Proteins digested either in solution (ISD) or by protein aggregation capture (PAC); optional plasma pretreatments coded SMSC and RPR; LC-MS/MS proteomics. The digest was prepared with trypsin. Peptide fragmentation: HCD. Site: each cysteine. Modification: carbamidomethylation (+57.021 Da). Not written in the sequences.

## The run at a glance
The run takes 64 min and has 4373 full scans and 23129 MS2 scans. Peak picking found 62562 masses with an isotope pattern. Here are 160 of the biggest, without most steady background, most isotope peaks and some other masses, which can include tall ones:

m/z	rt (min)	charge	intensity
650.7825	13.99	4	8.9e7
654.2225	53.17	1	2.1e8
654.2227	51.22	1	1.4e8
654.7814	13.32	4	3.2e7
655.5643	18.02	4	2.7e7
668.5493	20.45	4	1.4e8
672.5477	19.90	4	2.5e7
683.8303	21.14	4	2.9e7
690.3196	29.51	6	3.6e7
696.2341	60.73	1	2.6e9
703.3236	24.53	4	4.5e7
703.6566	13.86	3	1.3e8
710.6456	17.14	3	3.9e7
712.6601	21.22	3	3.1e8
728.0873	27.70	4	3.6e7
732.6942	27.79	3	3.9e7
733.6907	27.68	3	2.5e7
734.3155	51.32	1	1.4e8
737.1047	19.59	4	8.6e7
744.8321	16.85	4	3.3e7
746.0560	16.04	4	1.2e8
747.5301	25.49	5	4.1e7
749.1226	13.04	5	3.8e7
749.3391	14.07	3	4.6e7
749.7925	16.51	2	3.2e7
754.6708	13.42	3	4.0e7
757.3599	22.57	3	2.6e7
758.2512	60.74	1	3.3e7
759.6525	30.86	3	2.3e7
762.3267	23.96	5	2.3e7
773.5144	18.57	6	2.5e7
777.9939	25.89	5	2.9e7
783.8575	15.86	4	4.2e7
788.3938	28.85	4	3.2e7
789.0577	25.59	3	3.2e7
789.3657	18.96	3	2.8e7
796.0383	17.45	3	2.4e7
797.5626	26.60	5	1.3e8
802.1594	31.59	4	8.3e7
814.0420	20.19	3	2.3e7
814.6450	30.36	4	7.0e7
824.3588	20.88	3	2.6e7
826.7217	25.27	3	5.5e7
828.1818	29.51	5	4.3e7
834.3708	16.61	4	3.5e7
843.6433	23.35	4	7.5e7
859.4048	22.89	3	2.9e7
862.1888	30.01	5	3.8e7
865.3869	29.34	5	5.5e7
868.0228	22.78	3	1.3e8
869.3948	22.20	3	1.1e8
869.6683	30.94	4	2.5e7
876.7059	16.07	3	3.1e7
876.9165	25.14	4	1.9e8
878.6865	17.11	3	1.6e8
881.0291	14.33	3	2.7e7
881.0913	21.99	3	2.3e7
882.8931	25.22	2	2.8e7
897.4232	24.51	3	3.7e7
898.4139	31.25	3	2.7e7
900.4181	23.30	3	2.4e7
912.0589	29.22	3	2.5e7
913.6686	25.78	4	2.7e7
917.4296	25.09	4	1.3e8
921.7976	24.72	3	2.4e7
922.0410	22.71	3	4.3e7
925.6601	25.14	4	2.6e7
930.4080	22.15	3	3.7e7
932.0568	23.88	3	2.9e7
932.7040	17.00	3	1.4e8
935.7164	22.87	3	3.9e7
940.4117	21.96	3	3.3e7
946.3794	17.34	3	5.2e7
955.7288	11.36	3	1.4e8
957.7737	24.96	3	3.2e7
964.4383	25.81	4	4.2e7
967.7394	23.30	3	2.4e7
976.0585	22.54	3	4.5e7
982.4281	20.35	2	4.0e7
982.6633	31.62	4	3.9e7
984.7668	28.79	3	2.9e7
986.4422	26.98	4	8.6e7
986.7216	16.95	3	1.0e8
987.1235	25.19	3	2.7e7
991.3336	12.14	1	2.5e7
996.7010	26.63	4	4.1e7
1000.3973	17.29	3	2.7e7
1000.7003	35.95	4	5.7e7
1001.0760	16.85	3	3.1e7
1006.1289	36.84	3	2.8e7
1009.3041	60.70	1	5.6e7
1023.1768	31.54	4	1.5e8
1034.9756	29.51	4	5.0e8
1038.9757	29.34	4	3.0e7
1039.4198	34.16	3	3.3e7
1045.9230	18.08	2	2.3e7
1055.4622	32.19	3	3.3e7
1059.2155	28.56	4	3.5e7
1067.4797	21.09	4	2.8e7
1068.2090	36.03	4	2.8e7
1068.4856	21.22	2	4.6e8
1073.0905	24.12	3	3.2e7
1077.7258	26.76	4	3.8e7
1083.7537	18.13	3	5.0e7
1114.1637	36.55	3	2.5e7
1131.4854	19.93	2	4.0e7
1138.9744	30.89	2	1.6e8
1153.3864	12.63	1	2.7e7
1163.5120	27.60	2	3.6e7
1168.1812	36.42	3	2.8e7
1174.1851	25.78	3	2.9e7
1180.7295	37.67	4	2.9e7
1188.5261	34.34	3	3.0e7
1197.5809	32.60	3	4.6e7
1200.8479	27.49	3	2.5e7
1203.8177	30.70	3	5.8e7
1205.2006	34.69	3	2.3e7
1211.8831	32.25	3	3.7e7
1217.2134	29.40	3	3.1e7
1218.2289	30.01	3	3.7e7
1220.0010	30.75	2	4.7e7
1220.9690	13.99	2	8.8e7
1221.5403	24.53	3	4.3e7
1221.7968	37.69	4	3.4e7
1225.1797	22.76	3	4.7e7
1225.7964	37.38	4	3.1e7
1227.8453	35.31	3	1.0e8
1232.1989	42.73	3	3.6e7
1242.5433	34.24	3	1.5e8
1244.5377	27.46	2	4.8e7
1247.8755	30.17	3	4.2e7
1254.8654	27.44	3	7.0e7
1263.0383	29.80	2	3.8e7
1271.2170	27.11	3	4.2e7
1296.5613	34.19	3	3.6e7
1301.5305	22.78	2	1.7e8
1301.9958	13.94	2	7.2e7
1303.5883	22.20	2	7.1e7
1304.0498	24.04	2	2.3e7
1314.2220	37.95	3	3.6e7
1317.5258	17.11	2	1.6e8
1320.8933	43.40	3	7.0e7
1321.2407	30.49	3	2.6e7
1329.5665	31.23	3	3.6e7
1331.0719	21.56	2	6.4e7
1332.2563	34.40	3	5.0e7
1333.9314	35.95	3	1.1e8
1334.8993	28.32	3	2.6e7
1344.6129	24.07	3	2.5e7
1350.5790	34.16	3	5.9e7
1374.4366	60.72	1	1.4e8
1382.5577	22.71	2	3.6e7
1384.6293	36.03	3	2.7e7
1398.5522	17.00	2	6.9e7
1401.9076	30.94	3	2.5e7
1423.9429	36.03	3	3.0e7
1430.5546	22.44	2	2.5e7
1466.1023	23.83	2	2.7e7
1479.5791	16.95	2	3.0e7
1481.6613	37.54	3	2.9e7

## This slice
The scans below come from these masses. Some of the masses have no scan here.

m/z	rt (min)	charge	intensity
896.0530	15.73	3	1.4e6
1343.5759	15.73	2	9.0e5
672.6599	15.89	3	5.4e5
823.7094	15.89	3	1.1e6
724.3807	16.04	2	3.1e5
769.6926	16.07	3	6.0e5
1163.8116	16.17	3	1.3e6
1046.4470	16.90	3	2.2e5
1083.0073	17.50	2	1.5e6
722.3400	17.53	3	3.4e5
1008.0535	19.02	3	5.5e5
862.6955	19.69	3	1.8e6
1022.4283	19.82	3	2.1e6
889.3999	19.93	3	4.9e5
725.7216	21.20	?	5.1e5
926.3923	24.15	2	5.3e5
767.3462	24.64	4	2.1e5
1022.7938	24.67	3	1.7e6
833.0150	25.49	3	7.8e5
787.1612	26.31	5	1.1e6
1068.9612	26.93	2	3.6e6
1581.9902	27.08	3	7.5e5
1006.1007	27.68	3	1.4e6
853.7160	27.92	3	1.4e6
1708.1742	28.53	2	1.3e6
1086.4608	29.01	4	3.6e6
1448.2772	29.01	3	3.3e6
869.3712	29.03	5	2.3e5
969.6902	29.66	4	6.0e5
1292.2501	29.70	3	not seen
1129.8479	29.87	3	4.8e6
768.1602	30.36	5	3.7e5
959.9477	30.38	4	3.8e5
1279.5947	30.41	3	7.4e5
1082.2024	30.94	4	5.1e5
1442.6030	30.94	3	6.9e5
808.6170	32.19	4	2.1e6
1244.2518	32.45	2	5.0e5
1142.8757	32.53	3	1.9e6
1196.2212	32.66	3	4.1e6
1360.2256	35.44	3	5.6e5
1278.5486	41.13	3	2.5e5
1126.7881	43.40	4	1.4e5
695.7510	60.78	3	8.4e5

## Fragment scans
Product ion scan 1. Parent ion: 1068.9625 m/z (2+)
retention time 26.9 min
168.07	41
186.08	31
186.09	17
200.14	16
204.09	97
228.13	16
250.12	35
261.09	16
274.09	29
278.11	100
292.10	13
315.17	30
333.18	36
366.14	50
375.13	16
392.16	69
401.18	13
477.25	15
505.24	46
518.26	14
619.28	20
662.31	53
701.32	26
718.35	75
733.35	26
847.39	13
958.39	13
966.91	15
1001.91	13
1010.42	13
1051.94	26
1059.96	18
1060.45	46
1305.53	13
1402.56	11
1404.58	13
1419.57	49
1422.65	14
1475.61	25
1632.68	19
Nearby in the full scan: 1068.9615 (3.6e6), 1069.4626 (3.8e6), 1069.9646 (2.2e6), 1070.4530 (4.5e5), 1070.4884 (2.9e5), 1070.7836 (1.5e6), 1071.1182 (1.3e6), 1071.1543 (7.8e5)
Peak assignments: 333.18 [y3]; 662.31 [y6]; 733.35 [y7]; 1305.53 [b12]; 1404.58 [b13]; 1475.61 [b14]; 315.17 [y3-H2O]; 1059.96 [parent-H2O++]; 1060.45 [parent-NH3++]
Peptide call: DNETDQGSNSEKVAEEAGEK [uncertain, 60%]

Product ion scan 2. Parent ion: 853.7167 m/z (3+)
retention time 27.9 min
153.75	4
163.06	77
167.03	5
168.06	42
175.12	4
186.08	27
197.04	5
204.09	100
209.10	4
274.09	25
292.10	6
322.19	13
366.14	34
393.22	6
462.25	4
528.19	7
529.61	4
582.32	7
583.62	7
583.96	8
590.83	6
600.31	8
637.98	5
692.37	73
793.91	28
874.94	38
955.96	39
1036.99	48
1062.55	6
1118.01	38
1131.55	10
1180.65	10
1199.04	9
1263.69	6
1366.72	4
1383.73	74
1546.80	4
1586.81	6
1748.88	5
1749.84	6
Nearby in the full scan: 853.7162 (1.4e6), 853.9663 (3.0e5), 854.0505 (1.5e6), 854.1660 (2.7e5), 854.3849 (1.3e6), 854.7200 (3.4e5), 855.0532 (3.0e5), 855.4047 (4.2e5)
Peak assignments: 175.12 [y1]; 462.25 [y3]; 322.19 [b3]; 393.22 [b4]; 168.06 [HexNAc-2H2O]; 186.08 [HexNAc-H2O]; 204.09 [HexNAc]; 366.14 [HexHexNAc]; 528.19 [Hex2HexNAc]; 529.61 [Y2+++]; 583.62 [Y3+++]; 590.83 [Y0++]; 692.37 [Y1++]; 793.91 [Y2++]; 874.94 [Y3++]; 955.96 [Y4++]; 1036.99 [Y5++]; 1180.65 [Y0]; 1383.73 [Y1]; 1586.81 [Y2]; 1748.88 [Y3]; 209.10 [internal HA]; 583.96 [Y3+++ isotope]
Peptide call: ALHALNVTWR with an N-glycan of about 1378 Da, composition not settled [probable, 90%]

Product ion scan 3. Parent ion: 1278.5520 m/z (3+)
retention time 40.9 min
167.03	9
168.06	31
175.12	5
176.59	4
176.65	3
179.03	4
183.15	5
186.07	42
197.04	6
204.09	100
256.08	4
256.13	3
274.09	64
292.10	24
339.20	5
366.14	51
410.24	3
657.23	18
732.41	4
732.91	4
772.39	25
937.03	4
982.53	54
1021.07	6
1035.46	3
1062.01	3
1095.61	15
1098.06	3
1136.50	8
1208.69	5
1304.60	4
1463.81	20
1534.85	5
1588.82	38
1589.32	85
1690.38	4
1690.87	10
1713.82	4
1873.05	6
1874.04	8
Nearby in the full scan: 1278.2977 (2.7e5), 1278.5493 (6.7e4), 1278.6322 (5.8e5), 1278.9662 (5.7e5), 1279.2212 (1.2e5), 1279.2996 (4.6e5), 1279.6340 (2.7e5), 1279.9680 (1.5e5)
Peak assignments: no assignments
Peptide call: not identified

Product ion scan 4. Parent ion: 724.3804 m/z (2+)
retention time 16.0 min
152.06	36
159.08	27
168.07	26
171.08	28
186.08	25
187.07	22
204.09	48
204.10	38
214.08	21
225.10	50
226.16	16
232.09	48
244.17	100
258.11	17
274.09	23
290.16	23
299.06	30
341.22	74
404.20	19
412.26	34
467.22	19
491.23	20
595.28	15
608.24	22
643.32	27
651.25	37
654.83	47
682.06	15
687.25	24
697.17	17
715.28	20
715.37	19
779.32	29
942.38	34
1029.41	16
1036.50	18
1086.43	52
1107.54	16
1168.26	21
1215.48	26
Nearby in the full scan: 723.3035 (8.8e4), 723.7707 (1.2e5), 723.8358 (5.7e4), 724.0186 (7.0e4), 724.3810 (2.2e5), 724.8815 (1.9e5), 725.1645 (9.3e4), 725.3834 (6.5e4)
Peak assignments: 244.17 [y2]; 341.22 [y3]; 412.26 [y4]; 225.10 [b2]; 467.22 [b4]; 595.28 [b5]; 1036.50 [b9]; 1107.54 [b10]; 226.16 [y2-H2O]; 715.37 [parent-H2O++]
Peptide call: HSLEQKPTDAPPK [secure, 99%]

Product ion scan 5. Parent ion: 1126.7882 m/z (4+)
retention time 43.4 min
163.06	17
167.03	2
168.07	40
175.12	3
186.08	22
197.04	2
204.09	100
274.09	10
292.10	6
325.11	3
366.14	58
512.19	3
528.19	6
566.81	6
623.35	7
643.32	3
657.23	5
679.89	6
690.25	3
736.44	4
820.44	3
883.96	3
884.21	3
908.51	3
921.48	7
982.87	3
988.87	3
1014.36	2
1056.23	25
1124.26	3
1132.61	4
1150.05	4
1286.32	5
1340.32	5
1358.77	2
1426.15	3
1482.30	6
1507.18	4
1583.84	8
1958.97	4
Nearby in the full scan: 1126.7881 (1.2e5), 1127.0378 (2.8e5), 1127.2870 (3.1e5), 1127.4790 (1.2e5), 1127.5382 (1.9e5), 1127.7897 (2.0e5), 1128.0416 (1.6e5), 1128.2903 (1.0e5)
Peak assignments: 175.12 [y1]; 820.44 [y7]; 921.48 [y8]; 1132.61 [b10]; 566.81 [b10++]; 623.35 [b11++]; 1358.77 [b12]; 679.89 [b12++]; 736.44 [b13++]; 908.51 [b17++]; 168.07 [HexNAc-2H2O]; 186.08 [HexNAc-H2O]; 204.09 [HexNAc]; 366.14 [HexHexNAc]; 528.19 [Hex2HexNAc]; 1056.23 [Y1+++]; 1482.30 [Y0++]; 1583.84 [Y1++]
Peptide call: LSLHRPALEDLLLGSEANLTCTLTGLR, glycosylated (about 1541 Da of glycan, composition uncertain) [probable, 90%]

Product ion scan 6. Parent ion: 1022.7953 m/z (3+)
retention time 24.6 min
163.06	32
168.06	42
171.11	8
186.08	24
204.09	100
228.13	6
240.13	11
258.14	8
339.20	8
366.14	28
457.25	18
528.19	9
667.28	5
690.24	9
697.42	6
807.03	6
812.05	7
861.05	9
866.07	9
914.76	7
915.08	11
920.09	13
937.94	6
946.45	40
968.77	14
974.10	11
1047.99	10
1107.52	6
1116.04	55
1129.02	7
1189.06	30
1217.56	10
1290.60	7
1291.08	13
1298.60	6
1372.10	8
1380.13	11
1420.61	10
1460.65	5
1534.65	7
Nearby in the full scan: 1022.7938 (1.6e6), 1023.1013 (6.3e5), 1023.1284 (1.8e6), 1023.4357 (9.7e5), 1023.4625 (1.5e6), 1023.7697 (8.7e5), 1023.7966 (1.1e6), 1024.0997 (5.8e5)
Peak assignments: 667.28 [y6]; 171.11 [b2]; 258.14 [b3]; 697.42 [b7]; 240.13 [b3-H2O]; 339.20 [b4-H2O]; 168.06 [HexNAc-2H2O]; 186.08 [HexNAc-H2O]; 204.09 [HexNAc]; 366.14 [HexHexNAc]; 528.19 [Hex2HexNAc]; 812.05 [Y2+++]; 866.07 [Y3+++]; 920.09 [Y4+++]; 974.10 [Y5+++]; 1116.04 [Y1++]; 1189.06 [Y1+Fuc++]; 1217.56 [Y2++]; 1290.60 [Y2+Fuc++]; 1298.60 [Y3++]; 1460.65 [Y5++]; 228.13 [internal IN]
Peptide call: VASVININPN[Glycan:HexNAc2Hex3Fuc1]TTHSTGSCR [probable, 90%]

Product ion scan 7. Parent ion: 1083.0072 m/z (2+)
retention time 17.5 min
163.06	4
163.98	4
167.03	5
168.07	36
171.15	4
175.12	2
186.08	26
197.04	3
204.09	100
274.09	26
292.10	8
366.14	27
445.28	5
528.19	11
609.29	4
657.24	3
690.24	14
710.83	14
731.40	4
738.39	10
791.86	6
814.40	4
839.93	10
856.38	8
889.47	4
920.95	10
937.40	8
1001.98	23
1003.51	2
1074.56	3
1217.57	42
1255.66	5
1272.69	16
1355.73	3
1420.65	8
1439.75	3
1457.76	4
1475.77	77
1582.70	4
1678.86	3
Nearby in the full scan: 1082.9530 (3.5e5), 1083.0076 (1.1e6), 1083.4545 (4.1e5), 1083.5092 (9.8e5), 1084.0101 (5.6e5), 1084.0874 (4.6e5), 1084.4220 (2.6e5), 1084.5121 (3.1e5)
Peak assignments: 445.28 [y4]; 731.40 [y7]; 889.47 [y9]; 1003.51 [y10]; 1074.56 [y11]; 171.15 [a2]; 168.07 [HexNAc-2H2O]; 186.08 [HexNAc-H2O]; 204.09 [HexNAc]; 366.14 [HexHexNAc]; 528.19 [Hex2HexNAc]; 738.39 [Y1++]; 839.93 [Y2++]; 920.95 [Y3++]; 1001.98 [Y4++]; 1272.69 [Y0]; 1475.77 [Y1]; 1678.86 [Y2]
Peptide call: VVANGTGTQGQLK with an N-glycan of about 892 Da, composition not settled [probable, 90%]

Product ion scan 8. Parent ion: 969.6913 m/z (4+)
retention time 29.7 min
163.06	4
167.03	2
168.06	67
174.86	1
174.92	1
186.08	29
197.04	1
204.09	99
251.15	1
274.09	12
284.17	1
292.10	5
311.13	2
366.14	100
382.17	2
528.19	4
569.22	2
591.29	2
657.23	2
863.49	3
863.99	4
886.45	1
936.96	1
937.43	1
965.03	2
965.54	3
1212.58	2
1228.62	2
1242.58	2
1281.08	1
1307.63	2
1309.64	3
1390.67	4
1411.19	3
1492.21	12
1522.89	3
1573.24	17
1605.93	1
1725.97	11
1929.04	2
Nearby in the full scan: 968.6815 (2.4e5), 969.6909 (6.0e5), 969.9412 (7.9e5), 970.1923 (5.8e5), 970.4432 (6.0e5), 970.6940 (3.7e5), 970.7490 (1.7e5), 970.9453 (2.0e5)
Peak assignments: no assignments
Peptide call: no confident match

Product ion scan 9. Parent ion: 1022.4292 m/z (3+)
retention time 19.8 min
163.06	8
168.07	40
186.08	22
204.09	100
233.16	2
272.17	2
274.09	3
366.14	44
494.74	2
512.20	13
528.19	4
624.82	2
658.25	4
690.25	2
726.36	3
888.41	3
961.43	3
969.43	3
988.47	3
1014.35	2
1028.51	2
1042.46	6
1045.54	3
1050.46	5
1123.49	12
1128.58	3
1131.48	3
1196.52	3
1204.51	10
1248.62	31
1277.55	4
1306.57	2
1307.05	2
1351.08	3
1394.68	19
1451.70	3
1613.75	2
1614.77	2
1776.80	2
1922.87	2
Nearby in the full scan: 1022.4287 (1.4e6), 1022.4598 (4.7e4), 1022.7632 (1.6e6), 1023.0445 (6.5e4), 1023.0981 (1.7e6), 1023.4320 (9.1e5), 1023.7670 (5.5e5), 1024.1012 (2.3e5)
Peak assignments: no assignments
Peptide call: unknown

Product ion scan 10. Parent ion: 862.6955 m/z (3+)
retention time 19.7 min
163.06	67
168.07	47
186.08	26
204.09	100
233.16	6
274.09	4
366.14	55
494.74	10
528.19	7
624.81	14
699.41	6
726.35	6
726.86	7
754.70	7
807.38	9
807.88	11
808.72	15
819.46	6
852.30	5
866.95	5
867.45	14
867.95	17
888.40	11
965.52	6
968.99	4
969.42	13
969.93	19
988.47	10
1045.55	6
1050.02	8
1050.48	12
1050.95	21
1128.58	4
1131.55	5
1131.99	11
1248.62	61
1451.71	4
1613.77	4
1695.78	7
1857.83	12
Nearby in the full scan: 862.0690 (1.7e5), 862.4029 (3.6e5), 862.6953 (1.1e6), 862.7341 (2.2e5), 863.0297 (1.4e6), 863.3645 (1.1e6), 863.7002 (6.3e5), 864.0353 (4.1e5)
Peak assignments: no assignments
Peptide call: none found

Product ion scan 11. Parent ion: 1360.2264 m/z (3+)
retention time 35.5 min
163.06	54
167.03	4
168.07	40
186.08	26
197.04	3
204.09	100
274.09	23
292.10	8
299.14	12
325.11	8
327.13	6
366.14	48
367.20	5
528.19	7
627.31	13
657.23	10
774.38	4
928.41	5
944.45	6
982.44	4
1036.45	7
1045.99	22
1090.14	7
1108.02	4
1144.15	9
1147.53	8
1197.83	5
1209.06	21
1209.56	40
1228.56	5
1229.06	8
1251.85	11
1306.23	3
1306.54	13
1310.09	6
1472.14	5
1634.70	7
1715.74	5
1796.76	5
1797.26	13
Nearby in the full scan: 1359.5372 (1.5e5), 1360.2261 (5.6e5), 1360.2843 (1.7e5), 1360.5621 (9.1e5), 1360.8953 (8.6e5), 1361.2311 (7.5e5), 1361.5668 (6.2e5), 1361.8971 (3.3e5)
Peak assignments: no assignments
Peptide call: no confident match

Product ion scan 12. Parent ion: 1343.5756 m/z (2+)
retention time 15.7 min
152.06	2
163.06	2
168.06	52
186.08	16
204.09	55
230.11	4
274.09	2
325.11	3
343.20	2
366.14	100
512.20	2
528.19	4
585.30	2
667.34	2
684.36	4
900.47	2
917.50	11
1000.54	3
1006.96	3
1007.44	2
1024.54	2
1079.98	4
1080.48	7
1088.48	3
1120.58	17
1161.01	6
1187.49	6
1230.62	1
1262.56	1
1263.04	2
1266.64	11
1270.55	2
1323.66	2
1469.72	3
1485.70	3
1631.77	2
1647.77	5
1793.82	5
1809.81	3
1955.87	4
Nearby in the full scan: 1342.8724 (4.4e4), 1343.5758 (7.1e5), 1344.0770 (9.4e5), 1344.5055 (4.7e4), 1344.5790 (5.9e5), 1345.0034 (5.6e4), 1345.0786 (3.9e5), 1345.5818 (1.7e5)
Peak assignments: 230.11 [b2]; 343.20 [b3]; 585.30 [b5]; 684.36 [b6]; 667.34 [b6-NH3]; 168.06 [HexNAc-2H2O]; 186.08 [HexNAc-H2O]; 204.09 [HexNAc]; 366.14 [HexHexNAc]; 512.20 [HexHexNAcFuc]; 528.19 [Hex2HexNAc]; 917.50 [Y0]; 1120.58 [Y1]; 1266.64 [Y1+Fuc]; 1323.66 [Y2]; 1469.72 [Y2+Fuc]; 1485.70 [Y3]; 1647.77 [Y4]; 1809.81 [Y5]
Peptide call: TQIQN[Glycan:HexNAc4Hex5Fuc1]VSK [probable, 90%]

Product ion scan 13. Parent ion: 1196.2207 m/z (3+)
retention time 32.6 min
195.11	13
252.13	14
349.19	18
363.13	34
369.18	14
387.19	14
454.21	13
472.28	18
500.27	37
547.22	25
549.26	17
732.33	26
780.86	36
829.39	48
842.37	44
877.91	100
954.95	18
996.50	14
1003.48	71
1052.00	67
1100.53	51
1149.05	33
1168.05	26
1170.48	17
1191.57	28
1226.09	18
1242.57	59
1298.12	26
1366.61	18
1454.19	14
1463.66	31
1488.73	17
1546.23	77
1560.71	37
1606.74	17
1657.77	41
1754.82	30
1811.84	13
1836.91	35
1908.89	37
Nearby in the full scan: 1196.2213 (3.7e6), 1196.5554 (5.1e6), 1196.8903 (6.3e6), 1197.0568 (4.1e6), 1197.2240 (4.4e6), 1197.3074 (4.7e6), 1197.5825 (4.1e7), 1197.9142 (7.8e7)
Peak assignments: 363.13 [y3]; 547.22 [y5]; 842.37 [y8]; 1606.74 [y16]; 1242.57 [b11]
Peptide call: HYTNPSQDVTVPCPVPSTPPTPSPSTPPTPSPSC [uncertain, 60%]

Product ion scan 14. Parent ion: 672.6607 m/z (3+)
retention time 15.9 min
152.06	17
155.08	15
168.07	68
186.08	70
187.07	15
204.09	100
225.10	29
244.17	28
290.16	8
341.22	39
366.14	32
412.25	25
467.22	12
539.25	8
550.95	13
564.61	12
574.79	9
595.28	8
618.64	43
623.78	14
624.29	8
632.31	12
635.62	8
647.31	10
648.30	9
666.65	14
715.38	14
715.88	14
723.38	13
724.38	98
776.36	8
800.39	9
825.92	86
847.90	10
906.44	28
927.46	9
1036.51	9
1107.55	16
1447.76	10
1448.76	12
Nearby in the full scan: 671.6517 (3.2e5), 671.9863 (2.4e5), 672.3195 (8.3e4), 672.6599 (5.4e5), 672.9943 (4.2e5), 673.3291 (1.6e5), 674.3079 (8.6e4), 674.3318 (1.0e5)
Peak assignments: 244.17 [y2]; 341.22 [y3]; 412.25 [y4]; 225.10 [b2]; 467.22 [b4]; 595.28 [b5]; 723.38 [b6]; 1036.51 [b9]; 1107.55 [b10]; 168.07 [HexNAc-2H2O]; 186.08 [HexNAc-H2O]; 204.09 [HexNAc]; 366.14 [HexHexNAc]; 550.95 [Y1+++]; 724.38 [Y0++]; 825.92 [Y1++]; 1447.76 [Y0]; 187.07 [internal DA]; 1448.76 [Y0 isotope]
Peptide call: HSLEQKPTDAPPK with O-linked sugar of composition HexNAc2Hex1 (+568.212 Da) (unlocalised) [probable, 90%]

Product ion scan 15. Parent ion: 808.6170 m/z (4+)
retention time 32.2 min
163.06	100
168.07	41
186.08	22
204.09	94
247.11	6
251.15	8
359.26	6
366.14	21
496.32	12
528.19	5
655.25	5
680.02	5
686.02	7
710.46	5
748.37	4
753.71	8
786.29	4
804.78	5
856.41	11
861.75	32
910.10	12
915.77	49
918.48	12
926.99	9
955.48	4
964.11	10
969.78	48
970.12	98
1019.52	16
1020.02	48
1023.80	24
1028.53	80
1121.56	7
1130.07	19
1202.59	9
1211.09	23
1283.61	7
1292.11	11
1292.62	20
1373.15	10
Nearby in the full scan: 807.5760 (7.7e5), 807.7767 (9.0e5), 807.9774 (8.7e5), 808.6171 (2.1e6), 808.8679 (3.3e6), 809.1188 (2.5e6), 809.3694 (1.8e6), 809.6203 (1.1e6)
Peak assignments: 359.26 [y3]; 496.32 [y4]; 710.46 [y6]; 655.25 [b5-NH3]; 786.29 [b6-NH3]; 168.07 [HexNAc-2H2O]; 186.08 [HexNAc-H2O]; 204.09 [HexNAc]; 366.14 [HexHexNAc]; 528.19 [Hex2HexNAc]; 686.02 [Y1+++]; 753.71 [Y2+++]; 861.75 [Y4+++]; 915.77 [Y5+++]; 926.99 [Y0++]; 1028.53 [Y1++]; 1130.07 [Y2++]; 1211.09 [Y3++]; 1292.11 [Y4++]; 1373.15 [Y5++]; 251.15 [internal IH]; 1292.62 [Y4++ isotope]
Peptide call: QYQDHMIN[Glycan:HexNAc2Hex6]LTIHLVK [probable, 90%]

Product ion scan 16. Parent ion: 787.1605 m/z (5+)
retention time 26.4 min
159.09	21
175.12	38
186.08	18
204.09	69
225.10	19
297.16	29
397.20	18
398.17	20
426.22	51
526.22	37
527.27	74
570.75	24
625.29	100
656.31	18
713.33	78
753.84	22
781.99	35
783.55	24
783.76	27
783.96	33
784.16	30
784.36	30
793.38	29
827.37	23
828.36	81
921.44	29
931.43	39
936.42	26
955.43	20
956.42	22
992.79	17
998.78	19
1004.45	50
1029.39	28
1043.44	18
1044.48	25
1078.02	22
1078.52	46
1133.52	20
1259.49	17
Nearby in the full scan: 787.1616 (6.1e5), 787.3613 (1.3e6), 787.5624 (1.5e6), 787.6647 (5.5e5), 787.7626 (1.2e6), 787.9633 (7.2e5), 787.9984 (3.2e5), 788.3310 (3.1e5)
Peak assignments: 175.12 [y1]; 426.22 [y4]; 527.27 [y5]; 656.31 [y6]; 713.33 [y7]; 828.36 [y8]; 956.42 [y9]; 1043.44 [y10]; 570.75 [y11++]; 1004.45 [y28+++]; 625.29 [b7]; 793.38 [b9]; 921.44 [b10]; 1133.52 [b12]; 931.43 [b27+++]; 992.79 [b29+++]; 783.55 [parent-H2O^5]; 783.76 [parent-NH3^5]; 225.10 [internal HS]; 297.16 [internal QPA]; 398.17 [internal QPN[Deamidated]G]; 526.22 [internal PGGGEQ]; 159.09 [imm. W]; 783.96 [parent-NH3^5 isotope]; 784.16 [parent-NH3^5 2nd isotope]; 784.36 [parent-NH3^5 3rd isotope]
Peptide call: VPGGGEQPAQPN[Deamidated]GWQYHSPSRPGSTAFPSQDGETGGHR [uncertain, 45%]

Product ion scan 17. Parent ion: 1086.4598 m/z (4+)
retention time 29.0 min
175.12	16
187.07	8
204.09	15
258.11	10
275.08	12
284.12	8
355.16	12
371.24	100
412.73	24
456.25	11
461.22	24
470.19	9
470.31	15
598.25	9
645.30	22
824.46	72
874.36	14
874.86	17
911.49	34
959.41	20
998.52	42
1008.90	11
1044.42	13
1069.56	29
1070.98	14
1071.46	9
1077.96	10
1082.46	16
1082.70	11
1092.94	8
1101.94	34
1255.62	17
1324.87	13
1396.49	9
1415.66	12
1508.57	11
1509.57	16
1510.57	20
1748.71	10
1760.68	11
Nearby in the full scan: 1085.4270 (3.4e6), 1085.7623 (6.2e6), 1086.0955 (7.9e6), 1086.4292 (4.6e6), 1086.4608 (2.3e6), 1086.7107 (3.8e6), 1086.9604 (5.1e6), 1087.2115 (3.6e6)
Peak assignments: 175.12 [y1]; 371.24 [y3]; 470.31 [y4]; 824.46 [y7]; 412.73 [y7++]; 911.49 [y8]; 456.25 [y8++]; 998.52 [y9]; 1069.56 [y10]; 1255.62 [y12]; 1415.66 [y13]; 1070.98 [y20++]; 258.11 [b2]; 1008.90 [b18++]; 1044.42 [b19++]; 1101.94 [b20++]; 1092.94 [b20-H2O++]; 187.07 [internal AD]; 284.12 [internal ADP]; 355.16 [internal PEQ]; 470.19 [internal PGEGE]; 598.25 [internal PGEGEQ]
Peptide call: QEDEQDTDYDHVADGGLQADPGEGEQQCGEASSPEQVPVR [probable, 90%]
Another precursor seems to contribute: CNVCECHSGYQLPLCQECPGCPSPCGK (3+, m/z 1085.43): 275.08 [b2]; 461.22 [y4]; 645.30 [y6]; 959.41 [y9]; 1508.57 [b12]

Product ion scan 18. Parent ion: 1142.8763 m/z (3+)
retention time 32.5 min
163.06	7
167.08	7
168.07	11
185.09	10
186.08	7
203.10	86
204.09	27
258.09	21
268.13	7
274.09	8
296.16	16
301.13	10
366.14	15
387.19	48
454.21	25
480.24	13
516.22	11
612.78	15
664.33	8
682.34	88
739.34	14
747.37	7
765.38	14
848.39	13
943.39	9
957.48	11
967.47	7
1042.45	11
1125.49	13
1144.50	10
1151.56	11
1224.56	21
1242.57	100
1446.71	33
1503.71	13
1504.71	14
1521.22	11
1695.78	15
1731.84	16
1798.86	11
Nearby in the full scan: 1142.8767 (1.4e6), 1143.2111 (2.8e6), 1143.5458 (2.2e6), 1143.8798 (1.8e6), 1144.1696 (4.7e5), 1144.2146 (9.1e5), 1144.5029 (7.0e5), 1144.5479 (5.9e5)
Peak assignments: 203.10 [y2]; 387.19 [y4]; 682.34 [y7]; 967.47 [y10]; 1151.56 [y12]; 1446.71 [y15]; 1731.84 [y18]; 301.13 [b2]; 516.22 [b4]; 943.39 [b8]; 1042.45 [b9]; 1242.57 [b11]; 1695.78 [b15]; 848.39 [b15++]; 185.09 [y2-H2O]; 664.33 [y7-H2O]; 765.38 [y8-H2O]; 1125.49 [b10-H2O]; 1224.56 [b11-H2O]; 612.78 [b11-H2O++]; 258.09 [internal PC]; 296.16 [internal TPP]; 454.21 [internal VPCP]; 480.24 [internal PSTPP]
Peptide call: HYTNPSQDVTVPCPVPSTPPTPSPSTPPTPSPS [probable, 90%]

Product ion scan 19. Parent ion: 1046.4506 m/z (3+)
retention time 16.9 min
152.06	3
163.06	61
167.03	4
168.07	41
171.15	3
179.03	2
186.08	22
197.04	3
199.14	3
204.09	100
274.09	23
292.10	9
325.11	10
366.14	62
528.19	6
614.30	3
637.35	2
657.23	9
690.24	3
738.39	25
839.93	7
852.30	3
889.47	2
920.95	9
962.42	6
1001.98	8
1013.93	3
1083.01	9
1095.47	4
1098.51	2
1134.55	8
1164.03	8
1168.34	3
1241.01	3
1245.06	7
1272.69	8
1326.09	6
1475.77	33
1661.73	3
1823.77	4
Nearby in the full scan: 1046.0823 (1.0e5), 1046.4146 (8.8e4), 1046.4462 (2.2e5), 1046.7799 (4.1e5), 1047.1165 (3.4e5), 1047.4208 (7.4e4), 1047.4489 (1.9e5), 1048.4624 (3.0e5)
Peak assignments: no assignments
Peptide call: none found

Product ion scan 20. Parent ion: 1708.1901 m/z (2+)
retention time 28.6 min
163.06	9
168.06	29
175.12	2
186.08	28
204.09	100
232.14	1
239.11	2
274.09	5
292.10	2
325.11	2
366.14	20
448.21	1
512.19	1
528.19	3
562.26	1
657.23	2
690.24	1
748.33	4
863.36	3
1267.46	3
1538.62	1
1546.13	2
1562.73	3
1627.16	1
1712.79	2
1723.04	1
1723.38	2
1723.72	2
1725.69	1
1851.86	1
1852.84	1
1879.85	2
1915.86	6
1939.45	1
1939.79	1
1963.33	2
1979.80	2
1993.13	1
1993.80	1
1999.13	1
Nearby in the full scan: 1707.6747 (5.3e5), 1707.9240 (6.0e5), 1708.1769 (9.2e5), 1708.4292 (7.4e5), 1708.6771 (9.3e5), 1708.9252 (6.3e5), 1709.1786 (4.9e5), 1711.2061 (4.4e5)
Peak assignments: no assignments
Peptide call: unknown

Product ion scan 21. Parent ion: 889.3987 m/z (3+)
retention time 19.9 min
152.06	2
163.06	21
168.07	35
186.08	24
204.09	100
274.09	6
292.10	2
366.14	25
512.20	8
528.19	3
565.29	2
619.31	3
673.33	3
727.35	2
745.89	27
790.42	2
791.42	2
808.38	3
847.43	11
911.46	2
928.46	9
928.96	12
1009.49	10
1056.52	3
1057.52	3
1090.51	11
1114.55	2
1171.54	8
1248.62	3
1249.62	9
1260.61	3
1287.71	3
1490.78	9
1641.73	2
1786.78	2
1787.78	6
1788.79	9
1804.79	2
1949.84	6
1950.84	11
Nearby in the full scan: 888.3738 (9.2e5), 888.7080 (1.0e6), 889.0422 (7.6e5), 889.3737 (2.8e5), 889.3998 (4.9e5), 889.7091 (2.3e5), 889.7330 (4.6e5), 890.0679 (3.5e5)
Peak assignments: no assignments
Peptide call: no reliable match

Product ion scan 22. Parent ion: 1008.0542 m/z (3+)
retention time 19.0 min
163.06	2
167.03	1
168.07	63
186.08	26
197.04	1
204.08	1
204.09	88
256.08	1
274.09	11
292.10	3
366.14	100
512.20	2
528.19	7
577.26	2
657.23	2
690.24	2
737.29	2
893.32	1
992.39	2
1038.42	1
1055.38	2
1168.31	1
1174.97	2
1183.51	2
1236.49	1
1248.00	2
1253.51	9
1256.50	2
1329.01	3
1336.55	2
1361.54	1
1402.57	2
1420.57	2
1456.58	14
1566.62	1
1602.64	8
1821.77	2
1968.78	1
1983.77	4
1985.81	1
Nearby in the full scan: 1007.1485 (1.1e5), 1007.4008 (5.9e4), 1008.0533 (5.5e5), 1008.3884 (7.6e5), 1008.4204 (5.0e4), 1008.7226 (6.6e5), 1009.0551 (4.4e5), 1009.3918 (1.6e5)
Peak assignments: 577.26 [y4]; 737.29 [y5]; 1038.42 [y8]; 168.07 [HexNAc-2H2O]; 186.08 [HexNAc-H2O]; 204.09 [HexNAc]; 366.14 [HexHexNAc]; 512.20 [HexHexNAcFuc]; 528.19 [Hex2HexNAc]; 992.39 [Y4++]; 1253.51 [Y0]; 1456.58 [Y1]; 1602.64 [Y1+Fuc]; 1983.77 [Y4]
Peptide call: NTTAECWDEK plus an N-glycan near 1769 Da; its composition is open [probable, 90%]

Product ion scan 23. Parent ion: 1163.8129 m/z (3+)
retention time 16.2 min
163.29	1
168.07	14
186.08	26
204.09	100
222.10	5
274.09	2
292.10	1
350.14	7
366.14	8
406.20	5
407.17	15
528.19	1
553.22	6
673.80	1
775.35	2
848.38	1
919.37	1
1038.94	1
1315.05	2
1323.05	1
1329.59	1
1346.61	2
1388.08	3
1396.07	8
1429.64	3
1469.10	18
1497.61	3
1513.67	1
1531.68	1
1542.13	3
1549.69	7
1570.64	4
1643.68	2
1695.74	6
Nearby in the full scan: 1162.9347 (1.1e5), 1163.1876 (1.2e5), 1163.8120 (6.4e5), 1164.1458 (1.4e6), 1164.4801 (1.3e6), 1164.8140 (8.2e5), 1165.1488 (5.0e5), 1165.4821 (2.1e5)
Peak assignments: no assignments
Peptide call: not identified

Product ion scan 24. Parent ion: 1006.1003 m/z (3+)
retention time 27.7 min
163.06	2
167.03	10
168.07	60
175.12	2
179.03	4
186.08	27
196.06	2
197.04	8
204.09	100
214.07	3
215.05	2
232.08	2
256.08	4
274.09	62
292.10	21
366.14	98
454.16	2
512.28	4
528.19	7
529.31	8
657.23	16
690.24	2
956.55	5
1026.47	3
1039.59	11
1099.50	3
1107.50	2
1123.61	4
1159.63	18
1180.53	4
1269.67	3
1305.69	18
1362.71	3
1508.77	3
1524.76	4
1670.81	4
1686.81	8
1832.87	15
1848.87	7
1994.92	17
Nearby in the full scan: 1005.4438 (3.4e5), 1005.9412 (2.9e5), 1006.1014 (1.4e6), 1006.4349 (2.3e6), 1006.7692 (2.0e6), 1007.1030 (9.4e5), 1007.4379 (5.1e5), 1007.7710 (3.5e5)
Peak assignments: 175.12 [y1]; 529.31 [y5]; 512.28 [y5-NH3]; 168.07 [HexNAc-2H2O]; 186.08 [HexNAc-H2O]; 204.09 [HexNAc]; 274.09 [NeuAc-H2O]; 292.10 [NeuAc]; 366.14 [HexHexNAc]; 528.19 [Hex2HexNAc]; 657.23 [HexHexNAcNeuAc]; 956.55 [Y0]; 1159.63 [Y1]; 1305.69 [Y1+Fuc]; 1362.71 [Y2]; 1508.77 [Y2+Fuc]; 1524.76 [Y3]; 1686.81 [Y4]; 1848.87 [Y5]
Peptide call: N[Glycan:HexNAc4Hex5Fuc1NeuAc1]LTVPGSLR [probable, 90%]

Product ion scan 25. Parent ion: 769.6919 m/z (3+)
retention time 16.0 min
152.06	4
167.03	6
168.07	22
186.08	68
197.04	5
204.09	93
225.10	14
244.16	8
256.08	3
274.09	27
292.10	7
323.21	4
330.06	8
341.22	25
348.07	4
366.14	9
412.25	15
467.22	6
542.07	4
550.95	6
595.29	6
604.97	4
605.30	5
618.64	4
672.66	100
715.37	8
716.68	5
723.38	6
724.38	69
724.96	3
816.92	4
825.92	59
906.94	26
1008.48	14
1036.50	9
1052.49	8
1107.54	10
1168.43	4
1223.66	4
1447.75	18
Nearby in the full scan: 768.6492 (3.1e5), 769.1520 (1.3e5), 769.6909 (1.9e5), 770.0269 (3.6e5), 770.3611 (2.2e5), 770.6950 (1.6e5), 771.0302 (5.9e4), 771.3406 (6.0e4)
Peak assignments: 244.16 [y2]; 341.22 [y3]; 412.25 [y4]; 1223.66 [y11]; 225.10 [b2]; 467.22 [b4]; 595.29 [b5]; 723.38 [b6]; 1036.50 [b9]; 1107.54 [b10]; 323.21 [y3-H2O]; 168.07 [HexNAc-2H2O]; 186.08 [HexNAc-H2O]; 204.09 [HexNAc]; 274.09 [NeuAc-H2O]; 292.10 [NeuAc]; 366.14 [HexHexNAc]; 550.95 [Y1+++]; 724.38 [Y0++]; 825.92 [Y1++]; 1447.75 [Y0]
Peptide call: HSLEQKPTDAPPK, carrying O-linked sugar of composition HexNAc2Hex1NeuAc1 (+859.307 Da) at an undetermined site [probable, 90%]

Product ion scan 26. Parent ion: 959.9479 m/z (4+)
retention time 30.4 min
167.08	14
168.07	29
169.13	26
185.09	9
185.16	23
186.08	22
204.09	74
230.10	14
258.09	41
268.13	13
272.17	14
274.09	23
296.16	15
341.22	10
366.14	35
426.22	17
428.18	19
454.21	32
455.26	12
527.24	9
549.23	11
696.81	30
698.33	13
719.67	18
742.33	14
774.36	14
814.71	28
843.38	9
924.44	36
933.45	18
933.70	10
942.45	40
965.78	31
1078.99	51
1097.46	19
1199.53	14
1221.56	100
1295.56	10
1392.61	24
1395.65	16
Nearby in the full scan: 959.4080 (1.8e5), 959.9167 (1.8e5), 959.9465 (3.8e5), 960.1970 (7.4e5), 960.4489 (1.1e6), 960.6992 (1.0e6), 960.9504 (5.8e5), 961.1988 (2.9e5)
Peak assignments: 272.17 [y2]; 1097.46 [y9]; 549.23 [y9++]; 1295.56 [y11]; 1392.61 [y12]; 696.81 [y12++]; 1078.99 [y20++]; 719.67 [y20+++]; 1221.56 [y23++]; 814.71 [y23+++]; 965.78 [y27+++]; 742.33 [b7]; 843.38 [b8]; 942.45 [b9]; 1199.53 [b11]; 1395.65 [b13]; 924.44 [b9-H2O]; 167.08 [internal PS-H2O]; 185.09 [internal PS]; 230.10 [internal PC-CO]; 258.09 [internal PC]; 296.16 [internal TPP]; 428.18 [internal PSQD]; 454.21 [internal VPCP]; 527.24 [internal PSQDV]
Peptide call: TNPSQDVTVPCPVPSTPPTPSPSTPPTPSPSCCHPR [probable, 90%]

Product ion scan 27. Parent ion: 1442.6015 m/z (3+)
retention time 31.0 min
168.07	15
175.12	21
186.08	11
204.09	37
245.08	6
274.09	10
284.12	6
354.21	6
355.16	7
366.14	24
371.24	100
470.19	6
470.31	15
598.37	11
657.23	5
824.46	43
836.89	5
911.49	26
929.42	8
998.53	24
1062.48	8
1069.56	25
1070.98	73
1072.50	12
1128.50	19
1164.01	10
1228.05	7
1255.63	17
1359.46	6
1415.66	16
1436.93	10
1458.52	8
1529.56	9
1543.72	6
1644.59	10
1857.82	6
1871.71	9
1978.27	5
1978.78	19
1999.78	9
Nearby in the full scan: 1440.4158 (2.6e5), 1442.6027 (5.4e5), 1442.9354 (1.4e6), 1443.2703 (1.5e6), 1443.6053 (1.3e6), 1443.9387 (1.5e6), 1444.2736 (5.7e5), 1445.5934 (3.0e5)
Relative to scan 17, the neutral mass is about 17.03 Da lighter. The peaks in common include that scan's y4, y7, y8, y9, y10, y12, y13 and y20++.
Peak assignments: 175.12 [y1]; 371.24 [y3]; 470.31 [y4]; 598.37 [y5]; 824.46 [y7]; 911.49 [y8]; 998.53 [y9]; 1069.56 [y10]; 1255.63 [y12]; 1415.66 [y13]; 1543.72 [y14]; 1857.82 [y17]; 929.42 [y17++]; 1070.98 [y20++]; 1128.50 [y21++]; 1164.01 [y22++]; 1228.05 [y23++]; 1359.46 [b11]; 1458.52 [b12]; 1529.56 [b13]; 1644.59 [b14]; 1871.71 [b17]; 1999.78 [b18]; 1978.27 [b37++]; 354.21 [y3-NH3]; 1062.48 [y20-NH3++]; 1436.93 [parent-NH3+++]; 245.08 [internal ED]; 284.12 [internal ADP]; 355.16 [internal PEQ]; 470.19 [internal PGEGE]; 1978.78 [b37++ isotope]
Peptide call: [Gln->pyro-Glu]-QEDEQDTDYDHVADGGLQADPGEGEQQCGEASSPEQVPVR [secure, 99%]

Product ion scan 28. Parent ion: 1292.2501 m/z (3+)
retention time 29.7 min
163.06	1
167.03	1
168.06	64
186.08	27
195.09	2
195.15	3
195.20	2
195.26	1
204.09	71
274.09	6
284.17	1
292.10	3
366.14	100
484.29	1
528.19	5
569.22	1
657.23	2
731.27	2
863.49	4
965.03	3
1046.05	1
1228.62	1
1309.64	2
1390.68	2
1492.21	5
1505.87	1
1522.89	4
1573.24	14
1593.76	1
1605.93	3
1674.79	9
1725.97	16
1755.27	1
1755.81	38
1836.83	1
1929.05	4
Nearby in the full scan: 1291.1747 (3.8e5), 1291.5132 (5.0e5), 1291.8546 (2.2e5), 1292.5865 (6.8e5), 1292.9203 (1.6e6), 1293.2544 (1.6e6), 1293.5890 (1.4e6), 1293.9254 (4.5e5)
Peak assignments: no assignments
Peptide call: unassigned

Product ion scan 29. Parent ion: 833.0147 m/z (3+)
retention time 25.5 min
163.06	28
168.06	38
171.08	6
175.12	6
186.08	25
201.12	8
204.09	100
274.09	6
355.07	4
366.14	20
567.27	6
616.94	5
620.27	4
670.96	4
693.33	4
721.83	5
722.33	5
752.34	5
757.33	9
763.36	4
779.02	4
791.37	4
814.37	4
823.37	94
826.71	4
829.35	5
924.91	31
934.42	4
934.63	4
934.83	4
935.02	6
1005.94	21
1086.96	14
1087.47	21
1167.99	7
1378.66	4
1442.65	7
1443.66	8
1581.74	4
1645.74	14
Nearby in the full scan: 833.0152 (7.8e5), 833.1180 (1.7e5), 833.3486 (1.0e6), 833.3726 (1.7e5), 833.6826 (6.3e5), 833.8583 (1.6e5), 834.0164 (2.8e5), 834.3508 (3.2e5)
Peak assignments: 620.27 [y4]; 757.33 [y5]; 693.33 [y5-CH4SO]; 201.12 [a2]; 168.06 [HexNAc-2H2O]; 186.08 [HexNAc-H2O]; 204.09 [HexNAc]; 366.14 [HexHexNAc]; 616.94 [Y2+++]; 670.96 [Y3+++]; 721.83 [Y0++]; 823.37 [Y1++]; 924.91 [Y2++]; 1005.94 [Y3++]; 1086.96 [Y4++]; 1167.99 [Y5++]; 1442.65 [Y0]; 1645.74 [Y1]; 722.33 [Y0++ isotope]; 1087.47 [Y4++ isotope]; 1443.66 [Y0 isotope]
Peptide call: DLNETIHYM[Oxidation]YK with an N-glycan of about 1054 Da, composition not settled [probable, 90%]

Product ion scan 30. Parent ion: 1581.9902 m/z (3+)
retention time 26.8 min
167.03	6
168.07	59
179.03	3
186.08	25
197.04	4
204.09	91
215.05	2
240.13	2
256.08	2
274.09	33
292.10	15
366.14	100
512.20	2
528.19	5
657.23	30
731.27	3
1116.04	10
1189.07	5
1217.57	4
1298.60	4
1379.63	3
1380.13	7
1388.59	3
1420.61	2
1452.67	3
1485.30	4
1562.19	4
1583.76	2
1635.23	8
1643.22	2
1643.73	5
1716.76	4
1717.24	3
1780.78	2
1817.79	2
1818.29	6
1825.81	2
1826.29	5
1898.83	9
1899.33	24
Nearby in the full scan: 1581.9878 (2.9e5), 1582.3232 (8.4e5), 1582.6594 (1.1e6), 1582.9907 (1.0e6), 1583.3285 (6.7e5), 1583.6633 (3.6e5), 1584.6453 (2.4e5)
Peak assignments: no assignments
Peptide call: no peptide assigned

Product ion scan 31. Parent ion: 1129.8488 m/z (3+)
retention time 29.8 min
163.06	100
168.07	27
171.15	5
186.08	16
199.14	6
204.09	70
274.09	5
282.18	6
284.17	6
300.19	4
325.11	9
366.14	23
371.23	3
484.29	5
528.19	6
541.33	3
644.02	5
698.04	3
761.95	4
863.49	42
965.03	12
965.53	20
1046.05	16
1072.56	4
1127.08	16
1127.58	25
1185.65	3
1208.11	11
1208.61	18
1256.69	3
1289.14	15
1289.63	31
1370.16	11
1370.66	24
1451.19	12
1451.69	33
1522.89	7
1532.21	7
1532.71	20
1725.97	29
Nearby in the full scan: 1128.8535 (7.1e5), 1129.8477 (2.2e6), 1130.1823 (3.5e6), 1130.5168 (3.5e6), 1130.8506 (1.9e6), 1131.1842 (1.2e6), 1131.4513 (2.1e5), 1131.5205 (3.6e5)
Peak assignments: 284.17 [y2]; 484.29 [y4]; 199.14 [b2]; 300.19 [b3]; 541.33 [b6]; 282.18 [b3-H2O]; 171.15 [a2]; 168.07 [HexNAc-2H2O]; 186.08 [HexNAc-H2O]; 204.09 [HexNAc]; 366.14 [HexHexNAc]; 528.19 [Hex2HexNAc]; 761.95 [Y0++]; 863.49 [Y1++]; 965.03 [Y2++]; 1046.05 [Y3++]; 1127.08 [Y4++]; 1208.11 [Y5++]; 1522.89 [Y0]; 1725.97 [Y1]; 371.23 [internal VTVA]; 965.53 [Y2++ isotope]; 1127.58 [Y4++ isotope]; 1208.61 [Y5++ isotope]
Peptide call: VVTVAALGTNISIHK, glycosylated (about 1865 Da of glycan, composition uncertain) [probable, 90%]

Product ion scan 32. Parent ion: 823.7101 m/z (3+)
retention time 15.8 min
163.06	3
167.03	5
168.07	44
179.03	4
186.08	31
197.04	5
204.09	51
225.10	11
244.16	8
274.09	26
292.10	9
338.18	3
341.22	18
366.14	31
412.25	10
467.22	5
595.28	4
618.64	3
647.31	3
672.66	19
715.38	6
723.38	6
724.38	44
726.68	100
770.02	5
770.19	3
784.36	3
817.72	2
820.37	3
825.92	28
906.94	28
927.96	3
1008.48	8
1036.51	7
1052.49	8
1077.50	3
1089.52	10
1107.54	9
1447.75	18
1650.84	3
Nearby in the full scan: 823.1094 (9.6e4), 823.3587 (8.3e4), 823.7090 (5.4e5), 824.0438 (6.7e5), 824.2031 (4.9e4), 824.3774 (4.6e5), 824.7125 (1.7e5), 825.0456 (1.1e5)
Peak assignments: 244.16 [y2]; 341.22 [y3]; 412.25 [y4]; 225.10 [b2]; 338.18 [b3]; 467.22 [b4]; 595.28 [b5]; 723.38 [b6]; 1036.51 [b9]; 1107.54 [b10]; 168.07 [HexNAc-2H2O]; 186.08 [HexNAc-H2O]; 204.09 [HexNAc]; 274.09 [NeuAc-H2O]; 292.10 [NeuAc]; 366.14 [HexHexNAc]; 724.38 [Y0++]; 825.92 [Y1++]; 1447.75 [Y0]; 1650.84 [Y1]
Peptide call: HSLEQKPTDAPPK with O-linked sugar of composition HexNAc2Hex2NeuAc1 (+1021.360 Da) (unlocalised) [probable, 90%]

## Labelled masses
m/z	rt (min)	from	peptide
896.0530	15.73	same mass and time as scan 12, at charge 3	TQIQN[Glycan:HexNAc4Hex5Fuc1]VSK
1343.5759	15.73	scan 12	TQIQN[Glycan:HexNAc4Hex5Fuc1]VSK
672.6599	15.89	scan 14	HSLEQKPTDAPPK with O-linked sugar of composition HexNAc2Hex1 (+568.212 Da) (unlocalised)
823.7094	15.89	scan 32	HSLEQKPTDAPPK plus O-linked sugar of composition HexNAc2Hex2NeuAc1 (+1021.360 Da), site not determined
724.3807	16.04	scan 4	HSLEQKPTDAPPK
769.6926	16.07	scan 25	HSLEQKPTDAPPK, carrying O-linked sugar of composition HexNAc2Hex1NeuAc1 (+859.307 Da) at an undetermined site
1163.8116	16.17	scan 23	no label
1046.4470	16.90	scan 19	no label
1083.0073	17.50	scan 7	VVANGTGTQGQLK, glycosylated (about 892 Da of glycan, composition uncertain)
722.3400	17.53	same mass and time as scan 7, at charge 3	VVANGTGTQGQLK, glycosylated (about 892 Da of glycan, composition uncertain)
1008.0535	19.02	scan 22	NTTAECWDEK carrying about 1769 Da of N-glycan of unsettled composition
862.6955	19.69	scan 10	no label
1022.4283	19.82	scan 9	no label
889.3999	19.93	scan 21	no label
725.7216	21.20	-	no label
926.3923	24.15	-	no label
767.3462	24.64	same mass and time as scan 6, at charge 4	VASVININPN[Glycan:HexNAc2Hex3Fuc1]TTHSTGSCR
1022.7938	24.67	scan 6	VASVININPN[Glycan:HexNAc2Hex3Fuc1]TTHSTGSCR
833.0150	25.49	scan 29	DLNETIHYM[Oxidation]YK plus an N-glycan near 1054 Da; its composition is open
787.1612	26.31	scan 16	VPGGGEQPAQPN[Deamidated]GWQYHSPSRPGSTAFPSQDGETGGHR (only a guess)
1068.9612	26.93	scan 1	DNETDQGSNSEKVAEEAGEK (uncertain)
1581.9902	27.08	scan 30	no label
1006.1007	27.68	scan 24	N[Glycan:HexNAc4Hex5Fuc1NeuAc1]LTVPGSLR
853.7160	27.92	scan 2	ALHALNVTWR with an N-glycan of about 1378 Da, composition not settled
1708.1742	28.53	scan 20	no label
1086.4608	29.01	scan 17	QEDEQDTDYDHVADGGLQADPGEGEQQCGEASSPEQVPVR
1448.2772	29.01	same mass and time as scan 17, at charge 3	QEDEQDTDYDHVADGGLQADPGEGEQQCGEASSPEQVPVR
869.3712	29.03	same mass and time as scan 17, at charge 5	QEDEQDTDYDHVADGGLQADPGEGEQQCGEASSPEQVPVR
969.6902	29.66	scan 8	no label
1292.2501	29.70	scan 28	no label
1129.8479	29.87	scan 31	VVTVAALGTNISIHK, glycosylated (about 1865 Da of glycan, composition uncertain)
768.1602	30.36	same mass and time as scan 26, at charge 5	TNPSQDVTVPCPVPSTPPTPSPSTPPTPSPSCCHPR
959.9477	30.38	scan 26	TNPSQDVTVPCPVPSTPPTPSPSTPPTPSPSCCHPR
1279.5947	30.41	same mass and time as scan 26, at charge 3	TNPSQDVTVPCPVPSTPPTPSPSTPPTPSPSCCHPR
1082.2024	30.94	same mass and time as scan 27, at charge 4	[Gln->pyro-Glu]-QEDEQDTDYDHVADGGLQADPGEGEQQCGEASSPEQVPVR
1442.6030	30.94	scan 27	[Gln->pyro-Glu]-QEDEQDTDYDHVADGGLQADPGEGEQQCGEASSPEQVPVR
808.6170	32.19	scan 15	QYQDHMIN[Glycan:HexNAc2Hex6]LTIHLVK
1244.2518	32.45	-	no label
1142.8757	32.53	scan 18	HYTNPSQDVTVPCPVPSTPPTPSPSTPPTPSPS
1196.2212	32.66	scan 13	HYTNPSQDVTVPCPVPSTPPTPSPSTPPTPSPSC (uncertain)
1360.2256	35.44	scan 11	no label
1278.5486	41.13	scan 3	no label
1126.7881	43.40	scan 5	LSLHRPALEDLLLGSEANLTCTLTGLR plus an N-glycan near 1541 Da; its composition is open
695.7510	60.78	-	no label